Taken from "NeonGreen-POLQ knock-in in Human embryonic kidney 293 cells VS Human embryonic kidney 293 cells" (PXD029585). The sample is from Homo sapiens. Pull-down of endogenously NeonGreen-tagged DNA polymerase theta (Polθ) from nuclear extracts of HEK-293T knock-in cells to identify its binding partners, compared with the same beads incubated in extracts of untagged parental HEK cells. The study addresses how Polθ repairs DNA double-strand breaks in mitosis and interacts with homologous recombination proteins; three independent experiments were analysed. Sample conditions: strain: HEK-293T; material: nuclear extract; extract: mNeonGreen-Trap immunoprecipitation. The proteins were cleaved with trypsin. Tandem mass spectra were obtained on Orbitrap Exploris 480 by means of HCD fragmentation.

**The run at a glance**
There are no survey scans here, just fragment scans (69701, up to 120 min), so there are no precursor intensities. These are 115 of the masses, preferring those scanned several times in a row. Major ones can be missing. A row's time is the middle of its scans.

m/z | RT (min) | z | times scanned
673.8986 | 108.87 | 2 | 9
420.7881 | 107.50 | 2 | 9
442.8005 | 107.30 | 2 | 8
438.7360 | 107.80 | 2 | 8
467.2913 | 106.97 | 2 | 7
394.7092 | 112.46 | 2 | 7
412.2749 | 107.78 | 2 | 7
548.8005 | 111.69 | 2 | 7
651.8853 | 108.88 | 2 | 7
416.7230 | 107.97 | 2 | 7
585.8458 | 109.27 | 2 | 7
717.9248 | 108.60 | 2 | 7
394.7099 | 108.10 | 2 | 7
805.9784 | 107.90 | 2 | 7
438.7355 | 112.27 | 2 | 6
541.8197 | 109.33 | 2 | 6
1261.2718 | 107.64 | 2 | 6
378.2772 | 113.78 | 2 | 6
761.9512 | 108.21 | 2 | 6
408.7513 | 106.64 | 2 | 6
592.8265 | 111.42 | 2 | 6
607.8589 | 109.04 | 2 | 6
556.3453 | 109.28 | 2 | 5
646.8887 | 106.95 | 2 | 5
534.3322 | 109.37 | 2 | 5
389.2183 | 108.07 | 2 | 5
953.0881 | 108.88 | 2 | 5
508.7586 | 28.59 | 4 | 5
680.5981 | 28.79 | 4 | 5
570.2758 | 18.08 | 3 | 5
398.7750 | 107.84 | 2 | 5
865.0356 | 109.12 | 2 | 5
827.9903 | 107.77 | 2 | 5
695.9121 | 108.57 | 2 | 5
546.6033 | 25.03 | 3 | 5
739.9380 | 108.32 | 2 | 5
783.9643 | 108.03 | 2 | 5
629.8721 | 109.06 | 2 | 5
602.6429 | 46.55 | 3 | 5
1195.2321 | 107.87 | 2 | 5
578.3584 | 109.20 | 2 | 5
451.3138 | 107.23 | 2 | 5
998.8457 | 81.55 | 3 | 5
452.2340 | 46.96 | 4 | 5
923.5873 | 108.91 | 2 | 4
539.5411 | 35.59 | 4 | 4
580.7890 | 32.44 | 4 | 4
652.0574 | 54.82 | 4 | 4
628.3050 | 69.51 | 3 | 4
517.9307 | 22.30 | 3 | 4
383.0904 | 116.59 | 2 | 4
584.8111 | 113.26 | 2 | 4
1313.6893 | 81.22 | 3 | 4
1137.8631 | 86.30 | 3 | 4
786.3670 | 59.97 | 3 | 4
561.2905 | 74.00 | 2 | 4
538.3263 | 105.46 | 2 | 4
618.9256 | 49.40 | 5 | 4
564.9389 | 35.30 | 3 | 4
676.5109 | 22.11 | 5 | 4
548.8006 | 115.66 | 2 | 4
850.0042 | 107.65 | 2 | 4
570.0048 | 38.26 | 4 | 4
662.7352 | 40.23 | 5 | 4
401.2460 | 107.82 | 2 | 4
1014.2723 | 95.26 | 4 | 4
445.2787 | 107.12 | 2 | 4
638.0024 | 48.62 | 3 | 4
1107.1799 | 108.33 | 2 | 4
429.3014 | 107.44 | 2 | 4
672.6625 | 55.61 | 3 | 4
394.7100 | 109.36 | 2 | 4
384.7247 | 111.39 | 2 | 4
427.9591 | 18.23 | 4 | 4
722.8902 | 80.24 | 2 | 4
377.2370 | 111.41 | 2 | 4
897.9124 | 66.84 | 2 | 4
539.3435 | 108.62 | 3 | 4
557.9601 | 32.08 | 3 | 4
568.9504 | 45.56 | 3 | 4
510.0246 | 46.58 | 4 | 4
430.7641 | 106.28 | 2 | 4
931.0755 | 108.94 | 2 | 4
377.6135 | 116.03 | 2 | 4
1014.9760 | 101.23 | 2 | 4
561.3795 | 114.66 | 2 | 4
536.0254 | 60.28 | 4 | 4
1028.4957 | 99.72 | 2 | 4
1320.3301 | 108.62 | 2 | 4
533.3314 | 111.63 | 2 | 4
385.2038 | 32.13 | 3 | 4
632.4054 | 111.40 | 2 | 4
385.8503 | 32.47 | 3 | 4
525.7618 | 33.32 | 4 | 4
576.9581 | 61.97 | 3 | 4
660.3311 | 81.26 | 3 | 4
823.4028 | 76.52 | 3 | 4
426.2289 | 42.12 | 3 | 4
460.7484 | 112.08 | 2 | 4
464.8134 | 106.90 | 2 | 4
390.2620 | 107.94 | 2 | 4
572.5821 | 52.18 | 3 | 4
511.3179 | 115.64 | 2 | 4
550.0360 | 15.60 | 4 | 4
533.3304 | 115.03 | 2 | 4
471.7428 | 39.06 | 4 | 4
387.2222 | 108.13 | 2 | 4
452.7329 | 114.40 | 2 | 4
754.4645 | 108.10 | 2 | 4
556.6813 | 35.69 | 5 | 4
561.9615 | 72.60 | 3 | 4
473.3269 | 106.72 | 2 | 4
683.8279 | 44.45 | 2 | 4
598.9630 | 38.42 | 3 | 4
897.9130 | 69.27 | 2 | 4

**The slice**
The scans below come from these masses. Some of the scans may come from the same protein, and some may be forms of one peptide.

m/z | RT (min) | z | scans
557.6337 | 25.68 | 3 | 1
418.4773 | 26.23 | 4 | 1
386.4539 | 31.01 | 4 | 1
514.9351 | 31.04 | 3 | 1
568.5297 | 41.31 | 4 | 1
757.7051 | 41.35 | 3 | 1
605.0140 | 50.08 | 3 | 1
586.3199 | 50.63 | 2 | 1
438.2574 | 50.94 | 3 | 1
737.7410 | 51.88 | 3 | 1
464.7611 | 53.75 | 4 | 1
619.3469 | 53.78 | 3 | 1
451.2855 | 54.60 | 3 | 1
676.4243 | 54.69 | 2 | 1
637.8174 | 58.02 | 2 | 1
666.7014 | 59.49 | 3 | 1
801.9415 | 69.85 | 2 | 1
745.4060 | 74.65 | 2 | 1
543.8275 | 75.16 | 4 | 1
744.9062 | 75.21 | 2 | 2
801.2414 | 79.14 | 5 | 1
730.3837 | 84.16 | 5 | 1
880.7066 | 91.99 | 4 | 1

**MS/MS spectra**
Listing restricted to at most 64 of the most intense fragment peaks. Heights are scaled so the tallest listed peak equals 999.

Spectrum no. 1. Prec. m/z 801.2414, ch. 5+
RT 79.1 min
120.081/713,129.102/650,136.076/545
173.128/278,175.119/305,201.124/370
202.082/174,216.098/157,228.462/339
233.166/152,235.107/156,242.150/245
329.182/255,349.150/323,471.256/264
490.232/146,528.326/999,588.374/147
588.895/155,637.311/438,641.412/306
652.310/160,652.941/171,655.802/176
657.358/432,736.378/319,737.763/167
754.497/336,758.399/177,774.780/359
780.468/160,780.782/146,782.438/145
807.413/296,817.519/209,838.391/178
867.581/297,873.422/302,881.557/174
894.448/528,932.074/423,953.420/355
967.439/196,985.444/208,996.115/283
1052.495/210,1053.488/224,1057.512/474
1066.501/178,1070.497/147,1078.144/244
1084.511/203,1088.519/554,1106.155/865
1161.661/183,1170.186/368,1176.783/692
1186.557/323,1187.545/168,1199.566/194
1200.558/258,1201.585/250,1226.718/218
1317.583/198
Best match: KNEVSVTDSQLNSFLQGYQTQETVKPVILLIPQKR with an M+1 precursor
How sure: near certain
Not ruled out: none
Labelled peaks: 175.119 y1, 528.326 y4, 641.412 y5, 754.497 y6, 867.581 y7, 1176.783 y10, 588.895 y10++, 652.941 y11++, 817.519 y14++, 881.557 y15++, 932.074 y16++, 996.115 y17++, 1106.155 y19++, 737.763 y19+++, 1170.186 y20++, 780.468 y20+++, 1226.718 y21++, 471.256 b4, 657.358 b6, 329.182 b6++, 758.399 b7, 873.422 b8, 1088.519 b10, 1201.585 b11, 1161.661 y20-NH3++, 1070.497 b10-H2O, 173.128 int. VT-CO, 201.124 int. VT, 202.082 int. NS, 216.098 int. SQ, 235.107 int. SF, 242.150 int. QL, 349.150 int. NSF, 120.081 immonium F, 136.076 immonium Y

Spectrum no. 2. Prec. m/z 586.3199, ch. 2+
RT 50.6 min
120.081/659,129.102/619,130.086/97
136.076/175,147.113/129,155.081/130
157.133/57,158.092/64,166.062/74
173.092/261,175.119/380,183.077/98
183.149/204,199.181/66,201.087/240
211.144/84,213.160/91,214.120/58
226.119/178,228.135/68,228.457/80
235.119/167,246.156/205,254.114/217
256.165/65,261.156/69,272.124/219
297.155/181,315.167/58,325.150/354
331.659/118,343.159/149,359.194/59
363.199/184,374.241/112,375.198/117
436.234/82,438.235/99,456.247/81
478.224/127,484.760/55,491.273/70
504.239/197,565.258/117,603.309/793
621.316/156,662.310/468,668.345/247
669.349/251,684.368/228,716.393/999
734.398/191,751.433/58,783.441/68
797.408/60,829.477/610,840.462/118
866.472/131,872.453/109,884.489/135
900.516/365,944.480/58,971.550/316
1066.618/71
Best match: EAAALIVEEAR
How sure: near certain
Not ruled out: none
Labelled peaks: 175.119 y1, 246.156 y2, 375.198 y3, 504.239 y4, 603.309 y5, 716.393 y6, 829.477 y7, 900.516 y8, 971.550 y9, 201.087 b2, 272.124 b3, 343.159 b4, 456.247 b5, 158.092 y1-NH3, 183.077 b2-H2O, 254.114 b3-H2O, 325.150 b4-H2O, 438.235 b5-H2O, 173.092 a2, 315.167 a4, 213.160 int. IV, 214.120 int. AAA, 256.165 int. AAL
Another precursor seems to contribute: IGRIEDVTPIPSDSTR, charge 3, m/z 585.98; its peaks: 363.199 y3, 478.224 y4, 565.258 y5, 662.310 y6, 684.368 b6, 783.441 b7, 884.489 b8

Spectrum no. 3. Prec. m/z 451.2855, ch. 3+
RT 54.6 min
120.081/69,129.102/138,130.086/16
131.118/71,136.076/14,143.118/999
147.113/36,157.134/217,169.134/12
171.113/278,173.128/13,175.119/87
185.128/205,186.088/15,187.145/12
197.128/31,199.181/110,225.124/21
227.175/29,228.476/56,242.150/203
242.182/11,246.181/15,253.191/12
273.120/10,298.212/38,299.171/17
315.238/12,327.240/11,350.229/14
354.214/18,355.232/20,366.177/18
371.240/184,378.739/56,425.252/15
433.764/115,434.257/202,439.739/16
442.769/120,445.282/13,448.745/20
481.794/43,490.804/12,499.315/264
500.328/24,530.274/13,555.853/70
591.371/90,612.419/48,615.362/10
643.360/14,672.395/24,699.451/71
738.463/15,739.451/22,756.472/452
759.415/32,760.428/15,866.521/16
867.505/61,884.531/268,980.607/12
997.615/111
Best match: GIALLQGSLKPVR
How sure: near certain
Not ruled out: none
Labelled peaks: 175.119 y1, 371.240 y3, 612.419 y5, 699.451 y6, 350.229 y6++, 756.472 y7, 378.739 y7++, 884.531 y8, 442.769 y8++, 997.615 y9, 499.315 y9++, 555.853 y10++, 591.371 y11++, 171.113 b2, 242.150 b3, 355.232 b4, 354.214 y3-NH3, 738.463 y7-H2O, 739.451 y7-NH3, 866.521 y8-H2O, 867.505 y8-NH3, 433.764 y8-H2O++, 434.257 y8-NH3++, 143.118 a2, 327.240 a4, 445.282 prec-H2O+++, 157.134 int. IA-CO, 169.134 int. PV-CO, 185.128 int. IA, 186.088 int. QG, 197.128 int. PV, 199.181 int. LL-CO, 227.175 int. LL, 273.120 int. QGS, 298.212 int. IAL, 299.171 int. LQG

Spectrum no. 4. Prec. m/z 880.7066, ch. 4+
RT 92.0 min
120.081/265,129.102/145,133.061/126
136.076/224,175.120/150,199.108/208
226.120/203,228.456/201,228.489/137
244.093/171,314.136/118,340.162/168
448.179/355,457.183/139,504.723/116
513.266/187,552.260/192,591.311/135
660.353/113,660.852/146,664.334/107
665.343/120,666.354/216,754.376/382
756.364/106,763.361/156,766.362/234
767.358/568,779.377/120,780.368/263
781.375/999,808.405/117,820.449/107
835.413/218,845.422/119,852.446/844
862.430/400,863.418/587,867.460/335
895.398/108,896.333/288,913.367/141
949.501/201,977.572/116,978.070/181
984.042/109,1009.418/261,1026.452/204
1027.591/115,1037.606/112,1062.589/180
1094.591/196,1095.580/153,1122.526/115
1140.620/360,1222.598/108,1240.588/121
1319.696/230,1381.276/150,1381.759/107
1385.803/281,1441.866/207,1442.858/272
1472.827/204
Best match: QSSDSHGVDILTPESPIFHSPILLEENGLFLK
How sure: very likely
Not ruled out: none
Labelled peaks: 820.449 y7, 949.501 y8, 1062.589 y9, 1385.803 y12, 1472.827 y13, 984.042 y17++, 1140.620 y20++, 913.367 b9, 457.183 b9++, 1026.452 b10, 1240.588 b12, 129.102 y1-H2O, 896.333 b9-NH3, 448.179 b9-H2O++, 1009.418 b10-NH3, 504.723 b10-H2O++, 1122.526 b11-NH3, 314.136 int. PES, 120.081 immonium F

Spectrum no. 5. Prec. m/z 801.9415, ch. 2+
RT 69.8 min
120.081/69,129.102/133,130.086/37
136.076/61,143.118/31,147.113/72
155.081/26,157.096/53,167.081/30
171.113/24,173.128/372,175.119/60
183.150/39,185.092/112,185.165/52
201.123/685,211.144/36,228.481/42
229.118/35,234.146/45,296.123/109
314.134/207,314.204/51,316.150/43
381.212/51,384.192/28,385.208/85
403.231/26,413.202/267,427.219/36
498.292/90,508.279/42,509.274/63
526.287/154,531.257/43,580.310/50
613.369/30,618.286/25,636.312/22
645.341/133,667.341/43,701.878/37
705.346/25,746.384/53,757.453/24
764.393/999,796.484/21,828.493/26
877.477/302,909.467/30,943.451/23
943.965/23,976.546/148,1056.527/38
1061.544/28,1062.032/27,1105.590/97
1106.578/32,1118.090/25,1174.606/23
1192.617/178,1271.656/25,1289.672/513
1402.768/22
Best match: TVIPSEVLPSAGAFSK
How sure: near certain
Not ruled out: none
Labelled peaks: 147.113 y1, 234.146 y2, 381.212 y3, 509.274 y5, 580.310 y6, 667.341 y7, 764.393 y8, 877.477 y9, 976.546 y10, 1105.590 y11, 1192.617 y12, 1289.672 y13, 645.341 y13++, 1402.768 y14, 701.878 y14++, 201.123 b2, 314.204 b3, 498.292 b5, 129.102 y1-H2O, 130.086 y1-NH3, 746.384 y8-H2O, 1174.606 y12-H2O, 1271.656 y13-H2O, 173.128 a2, 157.096 int. PS-CO, 167.081 int. PS-H2O, 183.150 int. IP-CO, 185.092 int. PS, 211.144 int. IP, 229.118 int. EV, 296.123 int. PSE-H2O, 314.134 int. PSE, 316.150 int. SEV, 413.202 int. PSEV, 427.219 int. IPSE, 526.287 int. PSEVL, 531.257 int. PSAGAF, 120.081 immonium F

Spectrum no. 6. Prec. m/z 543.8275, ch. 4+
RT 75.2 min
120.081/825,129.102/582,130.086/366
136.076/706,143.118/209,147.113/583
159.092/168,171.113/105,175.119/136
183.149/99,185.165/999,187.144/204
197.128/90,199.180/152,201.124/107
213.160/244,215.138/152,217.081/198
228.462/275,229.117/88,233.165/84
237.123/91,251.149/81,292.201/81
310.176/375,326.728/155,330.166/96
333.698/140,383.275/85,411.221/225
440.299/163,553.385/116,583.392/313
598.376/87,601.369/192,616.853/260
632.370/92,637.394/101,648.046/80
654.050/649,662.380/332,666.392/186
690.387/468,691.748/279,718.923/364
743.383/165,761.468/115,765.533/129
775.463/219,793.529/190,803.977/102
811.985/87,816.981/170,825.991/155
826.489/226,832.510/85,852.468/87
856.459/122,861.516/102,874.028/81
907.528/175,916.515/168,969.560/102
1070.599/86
Best match: VIIRTPIFGGRPLDILTYK
How sure: near certain
Not ruled out: none
Labelled peaks: 147.113 y1, 310.176 y2, 411.221 y3, 637.394 y5, 616.853 y11++, 690.387 y12++, 654.050 y17+++, 691.748 y18+++, 213.160 b2, 583.392 b5, 292.201 b5++, 793.529 b7, 129.102 y1-H2O, 130.086 y1-NH3, 233.165 b4-NH3++, 185.165 a2, 765.533 a7, 187.144 int. LT-CO, 197.128 int. LT-H2O, 201.124 int. LD-CO, 215.138 int. LT, 229.117 int. LD, 383.275 int. IIR, 120.081 immonium F, 136.076 immonium Y

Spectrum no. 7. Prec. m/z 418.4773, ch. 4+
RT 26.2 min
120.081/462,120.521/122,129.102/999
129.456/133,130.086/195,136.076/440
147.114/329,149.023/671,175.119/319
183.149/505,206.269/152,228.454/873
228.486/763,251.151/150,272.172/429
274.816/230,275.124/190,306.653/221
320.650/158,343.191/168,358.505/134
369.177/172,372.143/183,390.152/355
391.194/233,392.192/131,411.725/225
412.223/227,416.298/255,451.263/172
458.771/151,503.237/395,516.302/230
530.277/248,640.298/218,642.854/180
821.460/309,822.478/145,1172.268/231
Best match: HHDIHPINQYLRK
How sure: near certain
Not ruled out: none
Labelled peaks: 147.114 y1, 416.298 y3, 821.460 y6, 516.302 y8++, 275.124 b2, 390.152 b3, 503.237 b4, 640.298 b5, 320.650 b5++, 369.177 b6++, 129.102 y1-H2O, 130.086 y1-NH3, 372.143 b3-H2O, 136.076 immonium Y

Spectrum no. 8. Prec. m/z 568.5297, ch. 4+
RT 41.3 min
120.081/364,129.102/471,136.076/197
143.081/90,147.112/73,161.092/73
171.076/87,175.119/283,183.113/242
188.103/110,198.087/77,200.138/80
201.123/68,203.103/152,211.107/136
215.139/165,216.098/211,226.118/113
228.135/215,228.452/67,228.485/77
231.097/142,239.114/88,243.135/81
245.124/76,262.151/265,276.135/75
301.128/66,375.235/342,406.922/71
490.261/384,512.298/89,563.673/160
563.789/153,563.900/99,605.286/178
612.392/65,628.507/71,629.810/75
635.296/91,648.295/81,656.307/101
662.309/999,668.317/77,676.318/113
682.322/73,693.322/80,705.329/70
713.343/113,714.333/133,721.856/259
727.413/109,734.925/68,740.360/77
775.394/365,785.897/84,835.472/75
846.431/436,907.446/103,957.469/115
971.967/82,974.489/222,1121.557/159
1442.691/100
Best match: LNTEENKPSHFQALGDDISR
How sure: near certain
Not ruled out: none
Labelled peaks: 175.119 y1, 262.151 y2, 375.235 y3, 490.261 y4, 605.286 y5, 662.309 y6, 775.394 y7, 846.431 y8, 974.489 y9, 1121.557 y10, 629.810 y11++, 1442.691 y13, 721.856 y13++, 785.897 y14++, 907.446 y16++, 971.967 y17++, 228.135 b2, 713.343 b12++, 245.124 y2-NH3, 957.469 y9-NH3, 211.107 b2-NH3, 200.138 a2, 183.113 int. IS-H2O, 188.103 int. NT-CO, 198.087 int. NT-H2O, 201.123 int. IS, 203.103 int. TE-CO, 216.098 int. NT, 231.097 int. TE, 276.135 int. FQ, 668.317 int. PSHFQA, 120.081 immonium F

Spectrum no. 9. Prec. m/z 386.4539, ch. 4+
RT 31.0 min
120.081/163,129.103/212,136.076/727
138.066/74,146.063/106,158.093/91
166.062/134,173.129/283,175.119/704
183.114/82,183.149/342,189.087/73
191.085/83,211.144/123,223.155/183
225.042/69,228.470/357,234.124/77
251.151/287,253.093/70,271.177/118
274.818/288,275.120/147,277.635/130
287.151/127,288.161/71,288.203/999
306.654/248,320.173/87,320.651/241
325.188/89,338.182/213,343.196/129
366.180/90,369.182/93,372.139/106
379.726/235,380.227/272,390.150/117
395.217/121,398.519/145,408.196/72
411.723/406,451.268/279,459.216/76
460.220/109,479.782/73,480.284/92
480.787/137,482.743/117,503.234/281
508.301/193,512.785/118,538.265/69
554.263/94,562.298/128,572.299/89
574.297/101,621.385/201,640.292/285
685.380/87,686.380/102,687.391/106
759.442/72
Compared with scan 7, this peptide measures about 128.09 Da lighter. Shared peaks include that scan's b2, b3, b4, b5, b5++ and b6++. Moved by the same mass: that scan's y3 to 288.203 (y2 here).
Best match: HHDIHPINQYLR
How sure: near certain
Not ruled out: none
Labelled peaks: 175.119 y1, 288.203 y2, 451.268 y3, 275.120 b2, 138.066 b2++, 390.150 b3, 503.234 b4, 640.292 b5, 320.651 b5++, 369.182 b6++, 482.743 b8++, 158.093 y1-NH3, 271.177 y2-NH3, 562.298 y4-NH3, 395.217 y6-NH3++, 372.139 b3-H2O, 538.265 b9-NH3++, 183.149 int. PI-CO, 211.144 int. PI, 223.155 int. IH-CO, 251.151 int. IH, 253.093 int. HD, 325.188 int. PIN, 366.180 int. HDI, 136.076 immonium Y

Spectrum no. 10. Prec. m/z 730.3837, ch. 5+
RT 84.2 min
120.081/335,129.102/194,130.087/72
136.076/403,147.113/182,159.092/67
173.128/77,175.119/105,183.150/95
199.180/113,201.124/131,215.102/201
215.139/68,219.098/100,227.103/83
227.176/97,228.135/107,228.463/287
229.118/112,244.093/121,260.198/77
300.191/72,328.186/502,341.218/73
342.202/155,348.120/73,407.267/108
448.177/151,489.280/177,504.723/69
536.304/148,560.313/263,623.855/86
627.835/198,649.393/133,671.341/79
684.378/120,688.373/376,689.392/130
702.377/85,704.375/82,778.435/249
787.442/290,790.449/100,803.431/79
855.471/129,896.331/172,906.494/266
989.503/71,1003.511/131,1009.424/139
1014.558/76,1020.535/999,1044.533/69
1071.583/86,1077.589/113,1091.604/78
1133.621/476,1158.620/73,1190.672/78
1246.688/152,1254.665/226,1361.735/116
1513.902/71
Compared with scan 4, this peptide measures about 128.08 Da heavier. Shifted by that mass: scan 4's y8 to 1077.589 (y9 here), y9 to 1190.672 (y10 here), y12 to 1513.902 (y13 here).
Best match: QSSDSHGVDILTPESPIFHSPILLEENGLFLKK
How sure: toss-up
Not ruled out: none
Labelled peaks: 147.113 y1, 1077.589 y9, 1190.672 y10, 1513.902 y13, 1091.604 y19++, 803.431 y21+++, 129.102 y1-H2O, 130.087 y1-NH3, 1246.688 y22-NH3++, 896.331 b9-NH3, 448.177 b9-H2O++, 1009.424 b10-NH3, 504.723 b10-H2O++, 120.081 immonium F

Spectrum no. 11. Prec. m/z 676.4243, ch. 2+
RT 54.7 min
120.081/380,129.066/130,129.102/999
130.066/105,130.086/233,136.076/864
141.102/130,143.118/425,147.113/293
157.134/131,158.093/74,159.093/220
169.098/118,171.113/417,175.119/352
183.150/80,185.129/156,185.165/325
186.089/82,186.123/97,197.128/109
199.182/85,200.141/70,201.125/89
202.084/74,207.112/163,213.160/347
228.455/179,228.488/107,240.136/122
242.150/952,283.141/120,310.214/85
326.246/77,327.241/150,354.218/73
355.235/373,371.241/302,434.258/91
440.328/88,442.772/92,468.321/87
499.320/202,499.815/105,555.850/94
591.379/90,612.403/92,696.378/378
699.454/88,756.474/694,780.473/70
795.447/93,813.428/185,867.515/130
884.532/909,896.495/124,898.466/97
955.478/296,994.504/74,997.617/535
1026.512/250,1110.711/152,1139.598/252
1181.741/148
The same neutral mass as scan 3, at another charge and at about the same time. Shared peaks include that scan's y3, y6, y7, y8, y8++, y9, y10++ and y11++.
Best match: GIALLQGSLKPVR
How sure: near certain
Not ruled out: none
Labelled peaks: 175.119 y1, 371.241 y3, 699.454 y6, 756.474 y7, 884.532 y8, 442.772 y8++, 997.617 y9, 1110.711 y10, 555.850 y10++, 1181.741 y11, 591.379 y11++, 171.113 b2, 242.150 b3, 355.235 b4, 468.321 b5, 158.093 y1-NH3, 354.218 y3-NH3, 867.515 y8-NH3, 434.258 y8-NH3++, 143.118 a2, 327.241 a4, 440.328 a5, 157.134 int. IA-CO, 185.129 int. IA, 186.089 int. QG, 197.128 int. PV, 201.125 int. SL

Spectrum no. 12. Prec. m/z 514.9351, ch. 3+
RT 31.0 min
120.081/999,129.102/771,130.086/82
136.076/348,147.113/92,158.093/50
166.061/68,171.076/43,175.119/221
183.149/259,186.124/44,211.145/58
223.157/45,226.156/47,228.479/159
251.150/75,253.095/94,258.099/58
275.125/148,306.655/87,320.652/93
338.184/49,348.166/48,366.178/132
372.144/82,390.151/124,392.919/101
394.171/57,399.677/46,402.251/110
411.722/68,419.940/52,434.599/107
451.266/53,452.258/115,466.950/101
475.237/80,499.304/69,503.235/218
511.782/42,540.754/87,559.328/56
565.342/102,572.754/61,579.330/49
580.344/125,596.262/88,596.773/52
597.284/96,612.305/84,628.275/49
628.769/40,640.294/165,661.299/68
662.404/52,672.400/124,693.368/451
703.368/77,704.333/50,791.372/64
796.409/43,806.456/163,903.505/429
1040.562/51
Same neutral mass as scan 9, in a different charge state and at about the same time. The peaks in common include scan 9's b2, b3, b4, b5, b5++, y1 and y3.
Best match: HHDIHPINQYLR
How sure: near certain
Not ruled out: none
Labelled peaks: 175.119 y1, 451.266 y3, 579.330 y4, 693.368 y5, 806.456 y6, 903.505 y7, 452.258 y7++, 1040.562 y8, 703.368 y11++, 275.125 b2, 390.151 b3, 503.235 b4, 640.294 b5, 320.652 b5++, 158.093 y1-NH3, 372.144 b3-H2O, 366.178 int. HDI, 136.076 immonium Y

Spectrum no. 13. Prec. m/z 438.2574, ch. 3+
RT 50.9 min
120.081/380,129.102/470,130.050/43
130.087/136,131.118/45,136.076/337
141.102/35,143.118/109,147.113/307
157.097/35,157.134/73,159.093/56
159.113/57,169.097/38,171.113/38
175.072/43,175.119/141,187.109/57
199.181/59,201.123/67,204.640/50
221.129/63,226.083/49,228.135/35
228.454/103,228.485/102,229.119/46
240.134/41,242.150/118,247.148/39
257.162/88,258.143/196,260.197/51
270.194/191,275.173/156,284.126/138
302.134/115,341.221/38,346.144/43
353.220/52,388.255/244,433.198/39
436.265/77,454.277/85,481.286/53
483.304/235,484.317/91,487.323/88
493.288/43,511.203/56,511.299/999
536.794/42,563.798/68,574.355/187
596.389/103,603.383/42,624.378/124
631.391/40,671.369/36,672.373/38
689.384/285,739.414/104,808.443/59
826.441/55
Best match: RLPSGLDSVLQK
How sure: near certain
Not ruled out: none
Labelled peaks: 147.113 y1, 275.173 y2, 388.255 y3, 487.323 y4, 574.355 y5, 689.384 y6, 270.194 b2, 454.277 b4, 511.299 b5, 624.378 b6, 739.414 b7, 826.441 b8, 129.102 y1-H2O, 130.087 y1-NH3, 257.162 y2-H2O, 258.143 y2-NH3, 671.369 y6-H2O, 175.119 b3-H2O++, 436.265 b4-H2O, 493.288 b5-H2O, 247.148 b5-H2O++, 808.443 b8-H2O, 483.304 a5, 596.389 a6, 143.118 int. GL-CO, 159.113 int. SV-CO, 169.097 int. SV-H2O, 171.113 int. GL, 187.109 int. SV, 201.123 int. LD-CO, 229.119 int. LD, 242.150 int. LQ, 284.126 int. DSV-H2O, 302.134 int. DSV, 341.221 int. VLQ

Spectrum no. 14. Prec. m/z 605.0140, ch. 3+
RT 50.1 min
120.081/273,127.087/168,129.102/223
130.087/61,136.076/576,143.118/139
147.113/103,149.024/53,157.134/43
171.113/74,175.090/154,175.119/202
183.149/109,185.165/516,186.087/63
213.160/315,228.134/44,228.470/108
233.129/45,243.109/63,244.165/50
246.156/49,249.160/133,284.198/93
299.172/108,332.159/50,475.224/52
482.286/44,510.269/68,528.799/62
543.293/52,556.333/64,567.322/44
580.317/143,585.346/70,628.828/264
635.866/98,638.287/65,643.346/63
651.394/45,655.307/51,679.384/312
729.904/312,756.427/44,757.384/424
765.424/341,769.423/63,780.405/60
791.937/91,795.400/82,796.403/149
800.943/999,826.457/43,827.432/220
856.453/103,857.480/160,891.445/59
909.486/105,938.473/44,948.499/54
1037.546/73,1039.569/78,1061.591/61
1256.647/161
Best match: VLAATSTLSSGVNLPARR
How sure: near certain
Not ruled out: none
Labelled peaks: 175.119 y1, 528.799 y10++, 585.346 y11++, 635.866 y12++, 679.384 y13++, 729.904 y14++, 765.424 y15++, 800.943 y16++, 857.480 y17++, 213.160 b2, 284.198 b3, 482.286 y4-NH3, 1039.569 y10-NH3, 791.937 y16-H2O++, 185.165 a2, 228.134 int. NL

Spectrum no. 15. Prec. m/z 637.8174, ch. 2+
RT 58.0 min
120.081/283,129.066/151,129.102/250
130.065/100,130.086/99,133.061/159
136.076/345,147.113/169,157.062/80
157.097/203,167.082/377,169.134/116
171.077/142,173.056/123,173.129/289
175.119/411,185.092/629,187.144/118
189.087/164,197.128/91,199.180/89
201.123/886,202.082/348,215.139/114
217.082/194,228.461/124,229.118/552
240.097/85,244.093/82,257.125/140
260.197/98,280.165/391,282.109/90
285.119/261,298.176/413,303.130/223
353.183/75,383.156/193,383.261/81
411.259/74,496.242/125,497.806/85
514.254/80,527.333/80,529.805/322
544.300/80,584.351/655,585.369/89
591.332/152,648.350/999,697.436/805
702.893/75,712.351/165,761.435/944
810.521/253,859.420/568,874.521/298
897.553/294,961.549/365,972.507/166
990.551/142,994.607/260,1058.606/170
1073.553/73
Best match: SNTIFSDSYIK
How sure: near certain
Not ruled out: none
Labelled peaks: 147.113 y1, 260.197 y2, 712.351 y6, 859.420 y7, 972.507 y8, 1073.553 y9, 202.082 b2, 303.130 b3, 129.102 y1-H2O, 130.086 y1-NH3, 285.119 b3-H2O, 120.081 immonium F, 136.076 immonium Y

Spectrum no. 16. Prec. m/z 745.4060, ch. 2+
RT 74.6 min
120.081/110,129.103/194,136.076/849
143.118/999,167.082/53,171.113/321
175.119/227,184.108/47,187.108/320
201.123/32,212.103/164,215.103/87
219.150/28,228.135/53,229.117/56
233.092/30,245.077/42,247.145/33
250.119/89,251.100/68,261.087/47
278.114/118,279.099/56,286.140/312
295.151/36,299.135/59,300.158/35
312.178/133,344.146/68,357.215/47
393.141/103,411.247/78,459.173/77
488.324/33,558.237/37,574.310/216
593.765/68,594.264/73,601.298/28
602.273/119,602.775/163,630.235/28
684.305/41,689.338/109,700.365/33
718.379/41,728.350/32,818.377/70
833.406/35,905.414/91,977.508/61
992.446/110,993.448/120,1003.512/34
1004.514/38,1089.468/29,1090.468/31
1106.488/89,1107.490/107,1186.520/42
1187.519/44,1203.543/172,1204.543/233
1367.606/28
Best match: no confident match

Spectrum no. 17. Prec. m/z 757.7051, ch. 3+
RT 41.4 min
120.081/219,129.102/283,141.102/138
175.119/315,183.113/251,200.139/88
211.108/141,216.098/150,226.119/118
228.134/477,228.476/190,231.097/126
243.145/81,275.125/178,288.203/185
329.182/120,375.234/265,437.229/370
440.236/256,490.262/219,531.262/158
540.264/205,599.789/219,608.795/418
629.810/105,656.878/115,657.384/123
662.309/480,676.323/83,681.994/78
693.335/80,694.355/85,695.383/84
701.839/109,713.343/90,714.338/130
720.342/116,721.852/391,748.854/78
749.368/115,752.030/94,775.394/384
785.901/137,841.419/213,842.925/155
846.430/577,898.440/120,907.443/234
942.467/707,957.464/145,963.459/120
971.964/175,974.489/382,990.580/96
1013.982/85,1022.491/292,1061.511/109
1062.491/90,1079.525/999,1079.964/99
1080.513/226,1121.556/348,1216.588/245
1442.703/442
The same neutral mass as scan 8, at another charge and at about the same time. Shared peaks include scan 8's y9, y10, y11++, y13, y13++, y14++, y16++ and y17++.
Best match: LNTEENKPSHFQALGDDISR
How sure: near certain
Not ruled out: none
Labelled peaks: 175.119 y1, 375.234 y3, 490.262 y4, 662.309 y6, 775.394 y7, 846.430 y8, 974.489 y9, 1121.556 y10, 629.810 y11++, 1442.703 y13, 721.852 y13++, 785.901 y14++, 842.925 y15++, 907.443 y16++, 971.964 y17++, 1022.491 y18++, 681.994 y18+++, 228.134 b2, 329.182 b3, 713.343 b12++, 748.854 b13++, 957.464 y9-NH3, 898.440 y16-H2O++, 963.459 y17-NH3++, 1013.982 y18-NH3++, 211.108 b2-NH3, 200.139 a2, 752.030 prec-NH3+++, 216.098 int. NT, 231.097 int. TE, 243.145 int. NK, 120.081 immonium F

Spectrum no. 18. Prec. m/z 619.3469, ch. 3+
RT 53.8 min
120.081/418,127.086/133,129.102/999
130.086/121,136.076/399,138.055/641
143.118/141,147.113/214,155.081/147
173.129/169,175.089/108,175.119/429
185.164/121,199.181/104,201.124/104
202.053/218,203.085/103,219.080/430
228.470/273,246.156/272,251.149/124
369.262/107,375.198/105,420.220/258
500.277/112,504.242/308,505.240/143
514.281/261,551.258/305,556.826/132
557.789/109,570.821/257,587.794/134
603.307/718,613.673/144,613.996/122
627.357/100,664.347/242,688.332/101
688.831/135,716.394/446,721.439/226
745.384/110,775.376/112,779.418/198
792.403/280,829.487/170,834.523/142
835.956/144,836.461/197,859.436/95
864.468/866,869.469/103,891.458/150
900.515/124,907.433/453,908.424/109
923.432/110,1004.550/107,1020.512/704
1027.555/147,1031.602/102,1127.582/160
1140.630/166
Relative to scan 2, this peptide measures about 684.39 Da heavier. The peaks in common include that scan's y1, y2, y3, y4, y5, y6, y7 and y8. Shifted by that mass: scan 2's b4 to 1027.555 (b10 here), b5 to 1140.630 (b11 here).
Best match: KGLTEREAAALIVEEAR
How sure: near certain
Not ruled out: none
Labelled peaks: 175.119 y1, 246.156 y2, 375.198 y3, 504.242 y4, 603.307 y5, 716.394 y6, 829.487 y7, 900.515 y8, 779.418 y14++, 835.956 y15++, 864.468 y16++, 1027.555 b10, 514.281 b10++, 1140.630 b11, 570.821 b11++, 627.357 b12++, 613.673 prec-NH3+++, 836.461 y15++ M+1
Another precursor seems to contribute: AM[Oxidation]LDQLMGTSR, charge 2, m/z 619.80; its peaks: 219.080 b2, 420.220 y4, 551.258 y5, 664.347 y6, 688.332 b6, 792.403 y7, 907.433 y8, 1020.512 y9

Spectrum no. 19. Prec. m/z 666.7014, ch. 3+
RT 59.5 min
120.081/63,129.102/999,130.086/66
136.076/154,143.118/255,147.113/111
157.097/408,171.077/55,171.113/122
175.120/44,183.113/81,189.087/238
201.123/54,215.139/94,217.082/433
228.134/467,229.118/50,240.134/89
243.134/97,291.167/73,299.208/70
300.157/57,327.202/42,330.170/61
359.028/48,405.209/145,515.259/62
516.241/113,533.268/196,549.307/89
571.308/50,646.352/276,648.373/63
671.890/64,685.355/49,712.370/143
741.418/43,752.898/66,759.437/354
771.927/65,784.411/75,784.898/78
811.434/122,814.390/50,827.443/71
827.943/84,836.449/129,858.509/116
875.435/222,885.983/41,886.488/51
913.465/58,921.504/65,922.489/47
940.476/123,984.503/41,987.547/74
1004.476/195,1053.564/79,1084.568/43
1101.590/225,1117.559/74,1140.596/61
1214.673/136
Best match: GVAVEAEKINEVLIQNGSK
How sure: near certain
Not ruled out: none
Labelled peaks: 147.113 y1, 291.167 y3, 405.209 y4, 533.268 y5, 646.352 y6, 759.437 y7, 858.509 y8, 987.547 y9, 1101.590 y10, 1214.673 y11, 671.890 y12++, 771.927 y14++, 836.449 y15++, 885.983 y16++, 921.504 y17++, 157.097 b2, 228.134 b3, 327.202 b4, 1140.596 b11, 130.086 y1-NH3, 515.259 y5-H2O, 516.241 y5-NH3, 1084.568 y10-NH3, 827.443 y15-H2O++, 827.943 y15-NH3++, 129.102 a2, 299.208 a4, 143.118 int. VA-CO, 171.113 int. VA, 201.123 int. VE-CO, 229.118 int. VE, 300.157 int. AVE, 886.488 y16++ M+1
Another precursor seems to contribute: SEIEYYAM[Oxidation]LAK, charge 2, m/z 667.32; its peaks: 217.082 b2, 549.307 y5, 712.370 y6, 875.435 y7, 1004.476 y8, 1117.559 y9

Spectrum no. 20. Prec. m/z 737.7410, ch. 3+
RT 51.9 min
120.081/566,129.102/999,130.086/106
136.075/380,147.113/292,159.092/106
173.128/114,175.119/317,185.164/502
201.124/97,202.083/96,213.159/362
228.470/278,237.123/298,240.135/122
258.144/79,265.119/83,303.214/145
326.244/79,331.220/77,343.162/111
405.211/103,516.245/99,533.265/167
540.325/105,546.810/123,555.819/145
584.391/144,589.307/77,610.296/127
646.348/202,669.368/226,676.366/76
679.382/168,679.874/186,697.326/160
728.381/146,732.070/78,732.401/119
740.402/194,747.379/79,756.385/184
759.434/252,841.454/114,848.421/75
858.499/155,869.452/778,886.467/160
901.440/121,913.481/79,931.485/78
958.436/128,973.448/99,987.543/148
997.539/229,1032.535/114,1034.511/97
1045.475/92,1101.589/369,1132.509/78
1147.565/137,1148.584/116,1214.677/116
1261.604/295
Against scan 19, this peptide measures about 213.12 Da heavier. Shared peaks include that scan's y4, y5, y6, y7, y8, y9, y10 and y11. Shifted by that mass: scan 19's b4 to 540.325 (b6 here).
Best match: GRGVAVEAEKINEVLIQNGSK
How sure: near certain
Not ruled out: none
Labelled peaks: 147.113 y1, 405.211 y4, 533.265 y5, 646.348 y6, 759.434 y7, 858.499 y8, 987.543 y9, 1101.589 y10, 1214.677 y11, 540.325 b6, 669.368 b7, 740.402 b8, 869.452 b9, 997.539 b10, 555.819 b11++, 129.102 y1-H2O, 130.086 y1-NH3, 516.245 y5-NH3, 546.810 b11-H2O++, 841.454 a9, 732.070 prec-NH3+++, 326.244 int. VLI, 343.162 int. NEV, 732.401 prec-NH3+++ M+1

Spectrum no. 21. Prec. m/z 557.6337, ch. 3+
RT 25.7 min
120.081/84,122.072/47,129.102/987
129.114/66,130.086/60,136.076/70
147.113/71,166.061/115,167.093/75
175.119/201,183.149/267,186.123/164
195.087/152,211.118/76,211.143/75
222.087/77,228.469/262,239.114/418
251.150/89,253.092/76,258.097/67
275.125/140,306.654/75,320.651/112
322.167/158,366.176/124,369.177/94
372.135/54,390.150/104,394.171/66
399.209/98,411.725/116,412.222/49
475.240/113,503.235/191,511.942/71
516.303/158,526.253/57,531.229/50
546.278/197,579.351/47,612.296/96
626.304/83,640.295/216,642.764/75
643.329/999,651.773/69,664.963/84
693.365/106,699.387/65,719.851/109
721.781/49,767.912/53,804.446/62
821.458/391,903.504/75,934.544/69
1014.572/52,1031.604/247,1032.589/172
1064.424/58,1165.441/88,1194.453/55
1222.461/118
The same neutral mass as scan 7, in a different charge state. The peaks in common include that scan's b3, b4, b5, b5++, b6++, y1, y6 and y8++.
Best match: HHDIHPINQYLRK
How sure: near certain
Not ruled out: none
Labelled peaks: 147.113 y1, 821.458 y6, 934.544 y7, 1031.604 y8, 516.303 y8++, 275.125 b2, 390.150 b3, 503.235 b4, 640.295 b5, 320.651 b5++, 369.177 b6++, 129.102 y1-H2O, 130.086 y1-NH3, 1014.572 y8-NH3, 372.135 b3-H2O, 475.240 a4, 612.296 a5, 366.176 int. HDI, 129.114 immonium R, 136.076 immonium Y

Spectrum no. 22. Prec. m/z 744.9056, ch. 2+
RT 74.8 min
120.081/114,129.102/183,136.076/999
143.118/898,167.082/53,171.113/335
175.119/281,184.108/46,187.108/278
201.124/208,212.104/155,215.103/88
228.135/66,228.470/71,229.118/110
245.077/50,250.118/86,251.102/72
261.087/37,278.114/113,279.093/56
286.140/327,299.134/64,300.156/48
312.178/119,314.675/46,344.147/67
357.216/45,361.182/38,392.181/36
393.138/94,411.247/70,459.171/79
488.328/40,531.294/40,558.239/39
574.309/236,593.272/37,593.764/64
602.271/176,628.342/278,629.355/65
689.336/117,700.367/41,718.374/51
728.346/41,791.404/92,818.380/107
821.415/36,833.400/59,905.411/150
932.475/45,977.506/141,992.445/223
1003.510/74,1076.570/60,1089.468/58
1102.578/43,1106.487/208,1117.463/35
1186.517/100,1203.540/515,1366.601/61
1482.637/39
Best match: VAELVGVEEGFLAR
How sure: very likely
Not ruled out: none
Labelled peaks: 175.119 y1, 821.415 y7, 977.506 y9, 1076.570 y10, 171.113 b2, 300.156 b3, 143.118 a2, 120.081 immonium F
Another precursor seems to contribute: GLDVEDVKFVINYDYPNSSEDYVHR, charge 4, m/z 744.10; its peaks: 286.140 b3, 312.178 y2, 411.247 y3, 574.309 y4, 689.336 y5, 728.346 b7, 818.380 y6, 905.411 y7, 992.445 y8, 1003.510 b9, 1102.578 b10, 1106.487 y9, 1203.540 y10, 1366.601 y11

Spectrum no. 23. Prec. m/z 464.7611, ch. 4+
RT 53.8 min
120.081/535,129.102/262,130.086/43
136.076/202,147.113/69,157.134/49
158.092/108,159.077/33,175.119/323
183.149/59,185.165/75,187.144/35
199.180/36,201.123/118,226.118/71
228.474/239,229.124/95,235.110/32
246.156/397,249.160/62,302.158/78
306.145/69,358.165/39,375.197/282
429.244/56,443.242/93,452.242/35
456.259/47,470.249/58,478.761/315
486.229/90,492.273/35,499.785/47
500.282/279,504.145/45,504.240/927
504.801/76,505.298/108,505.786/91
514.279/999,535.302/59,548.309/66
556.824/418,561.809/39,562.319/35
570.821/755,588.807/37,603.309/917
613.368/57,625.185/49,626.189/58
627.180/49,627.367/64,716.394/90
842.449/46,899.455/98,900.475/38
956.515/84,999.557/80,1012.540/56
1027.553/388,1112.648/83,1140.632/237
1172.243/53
The same neutral mass as scan 18, at another charge and at about the same time. Recurring here: scan 18's b11++, b12++, y1, y2, y3, y4, y5 and y6.
Best match: KGLTEREAAALIVEEAR
How sure: near certain
Not ruled out: none
Labelled peaks: 175.119 y1, 246.156 y2, 375.197 y3, 504.240 y4, 603.309 y5, 302.158 y5++, 716.394 y6, 443.242 b8++, 956.515 b9, 478.761 b9++, 1027.553 b10, 514.279 b10++, 1140.632 b11, 570.821 b11++, 627.367 b12++, 158.092 y1-NH3, 486.229 y4-H2O, 470.249 b9-NH3++, 999.557 a10, 1112.648 a11, 500.282 int. LTER

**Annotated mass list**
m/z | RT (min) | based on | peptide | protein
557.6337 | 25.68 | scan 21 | HHDIHPINQYLRK | POLQ
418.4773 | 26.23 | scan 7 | HHDIHPINQYLRK | POLQ
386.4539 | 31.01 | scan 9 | HHDIHPINQYLR | POLQ
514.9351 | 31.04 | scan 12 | HHDIHPINQYLR | POLQ
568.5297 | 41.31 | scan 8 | LNTEENKPSHFQALGDDISR | POLQ
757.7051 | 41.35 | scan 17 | LNTEENKPSHFQALGDDISR | POLQ
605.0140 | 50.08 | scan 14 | VLAATSTLSSGVNLPARR | POLQ
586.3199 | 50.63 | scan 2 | EAAALIVEEAR | POLQ
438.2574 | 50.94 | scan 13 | RLPSGLDSVLQK | POLQ
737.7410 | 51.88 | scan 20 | GRGVAVEAEKINEVLIQNGSK | POLQ
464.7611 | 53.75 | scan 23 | KGLTEREAAALIVEEAR | POLQ
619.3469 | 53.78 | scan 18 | KGLTEREAAALIVEEAR | POLQ
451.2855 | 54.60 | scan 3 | GIALLQGSLKPVR | POLQ
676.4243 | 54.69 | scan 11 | GIALLQGSLKPVR | POLQ
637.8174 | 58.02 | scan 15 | SNTIFSDSYIK | POLQ
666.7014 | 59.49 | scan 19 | GVAVEAEKINEVLIQNGSK | POLQ
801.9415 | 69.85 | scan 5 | TVIPSEVLPSAGAFSK | POLQ
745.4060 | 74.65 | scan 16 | unassigned | -
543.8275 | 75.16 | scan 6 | VIIRTPIFGGRPLDILTYK | POLQ
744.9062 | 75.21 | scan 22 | VAELVGVEEGFLAR | POLQ
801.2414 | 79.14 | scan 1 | KNEVSVTDSQLNSFLQGYQTQETVKPVILLIPQKR with an M+1 precursor | POLQ
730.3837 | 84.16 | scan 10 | QSSDSHGVDILTPESPIFHSPILLEENGLFLKK (uncertain) | POLQ, if the peptide is right
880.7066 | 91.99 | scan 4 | QSSDSHGVDILTPESPIFHSPILLEENGLFLK | POLQ

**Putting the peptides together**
- Scans 1, 2, 3, 4, 5, 6, 7, 8, 9, 11, 12, 13, 14, 15, 17, 18, 19, 20, 21, 22 and 23: 16 peptides of DNA polymerase theta (POLQ, O75417). These scans cover residues 396-407, 439-475, 504-516, 683-696, 868-884, 940-950, 1158-1178, 1186-1198, 1242-1277 and 1400-1466 of its 2590 residues. Scan 10 may belong here too.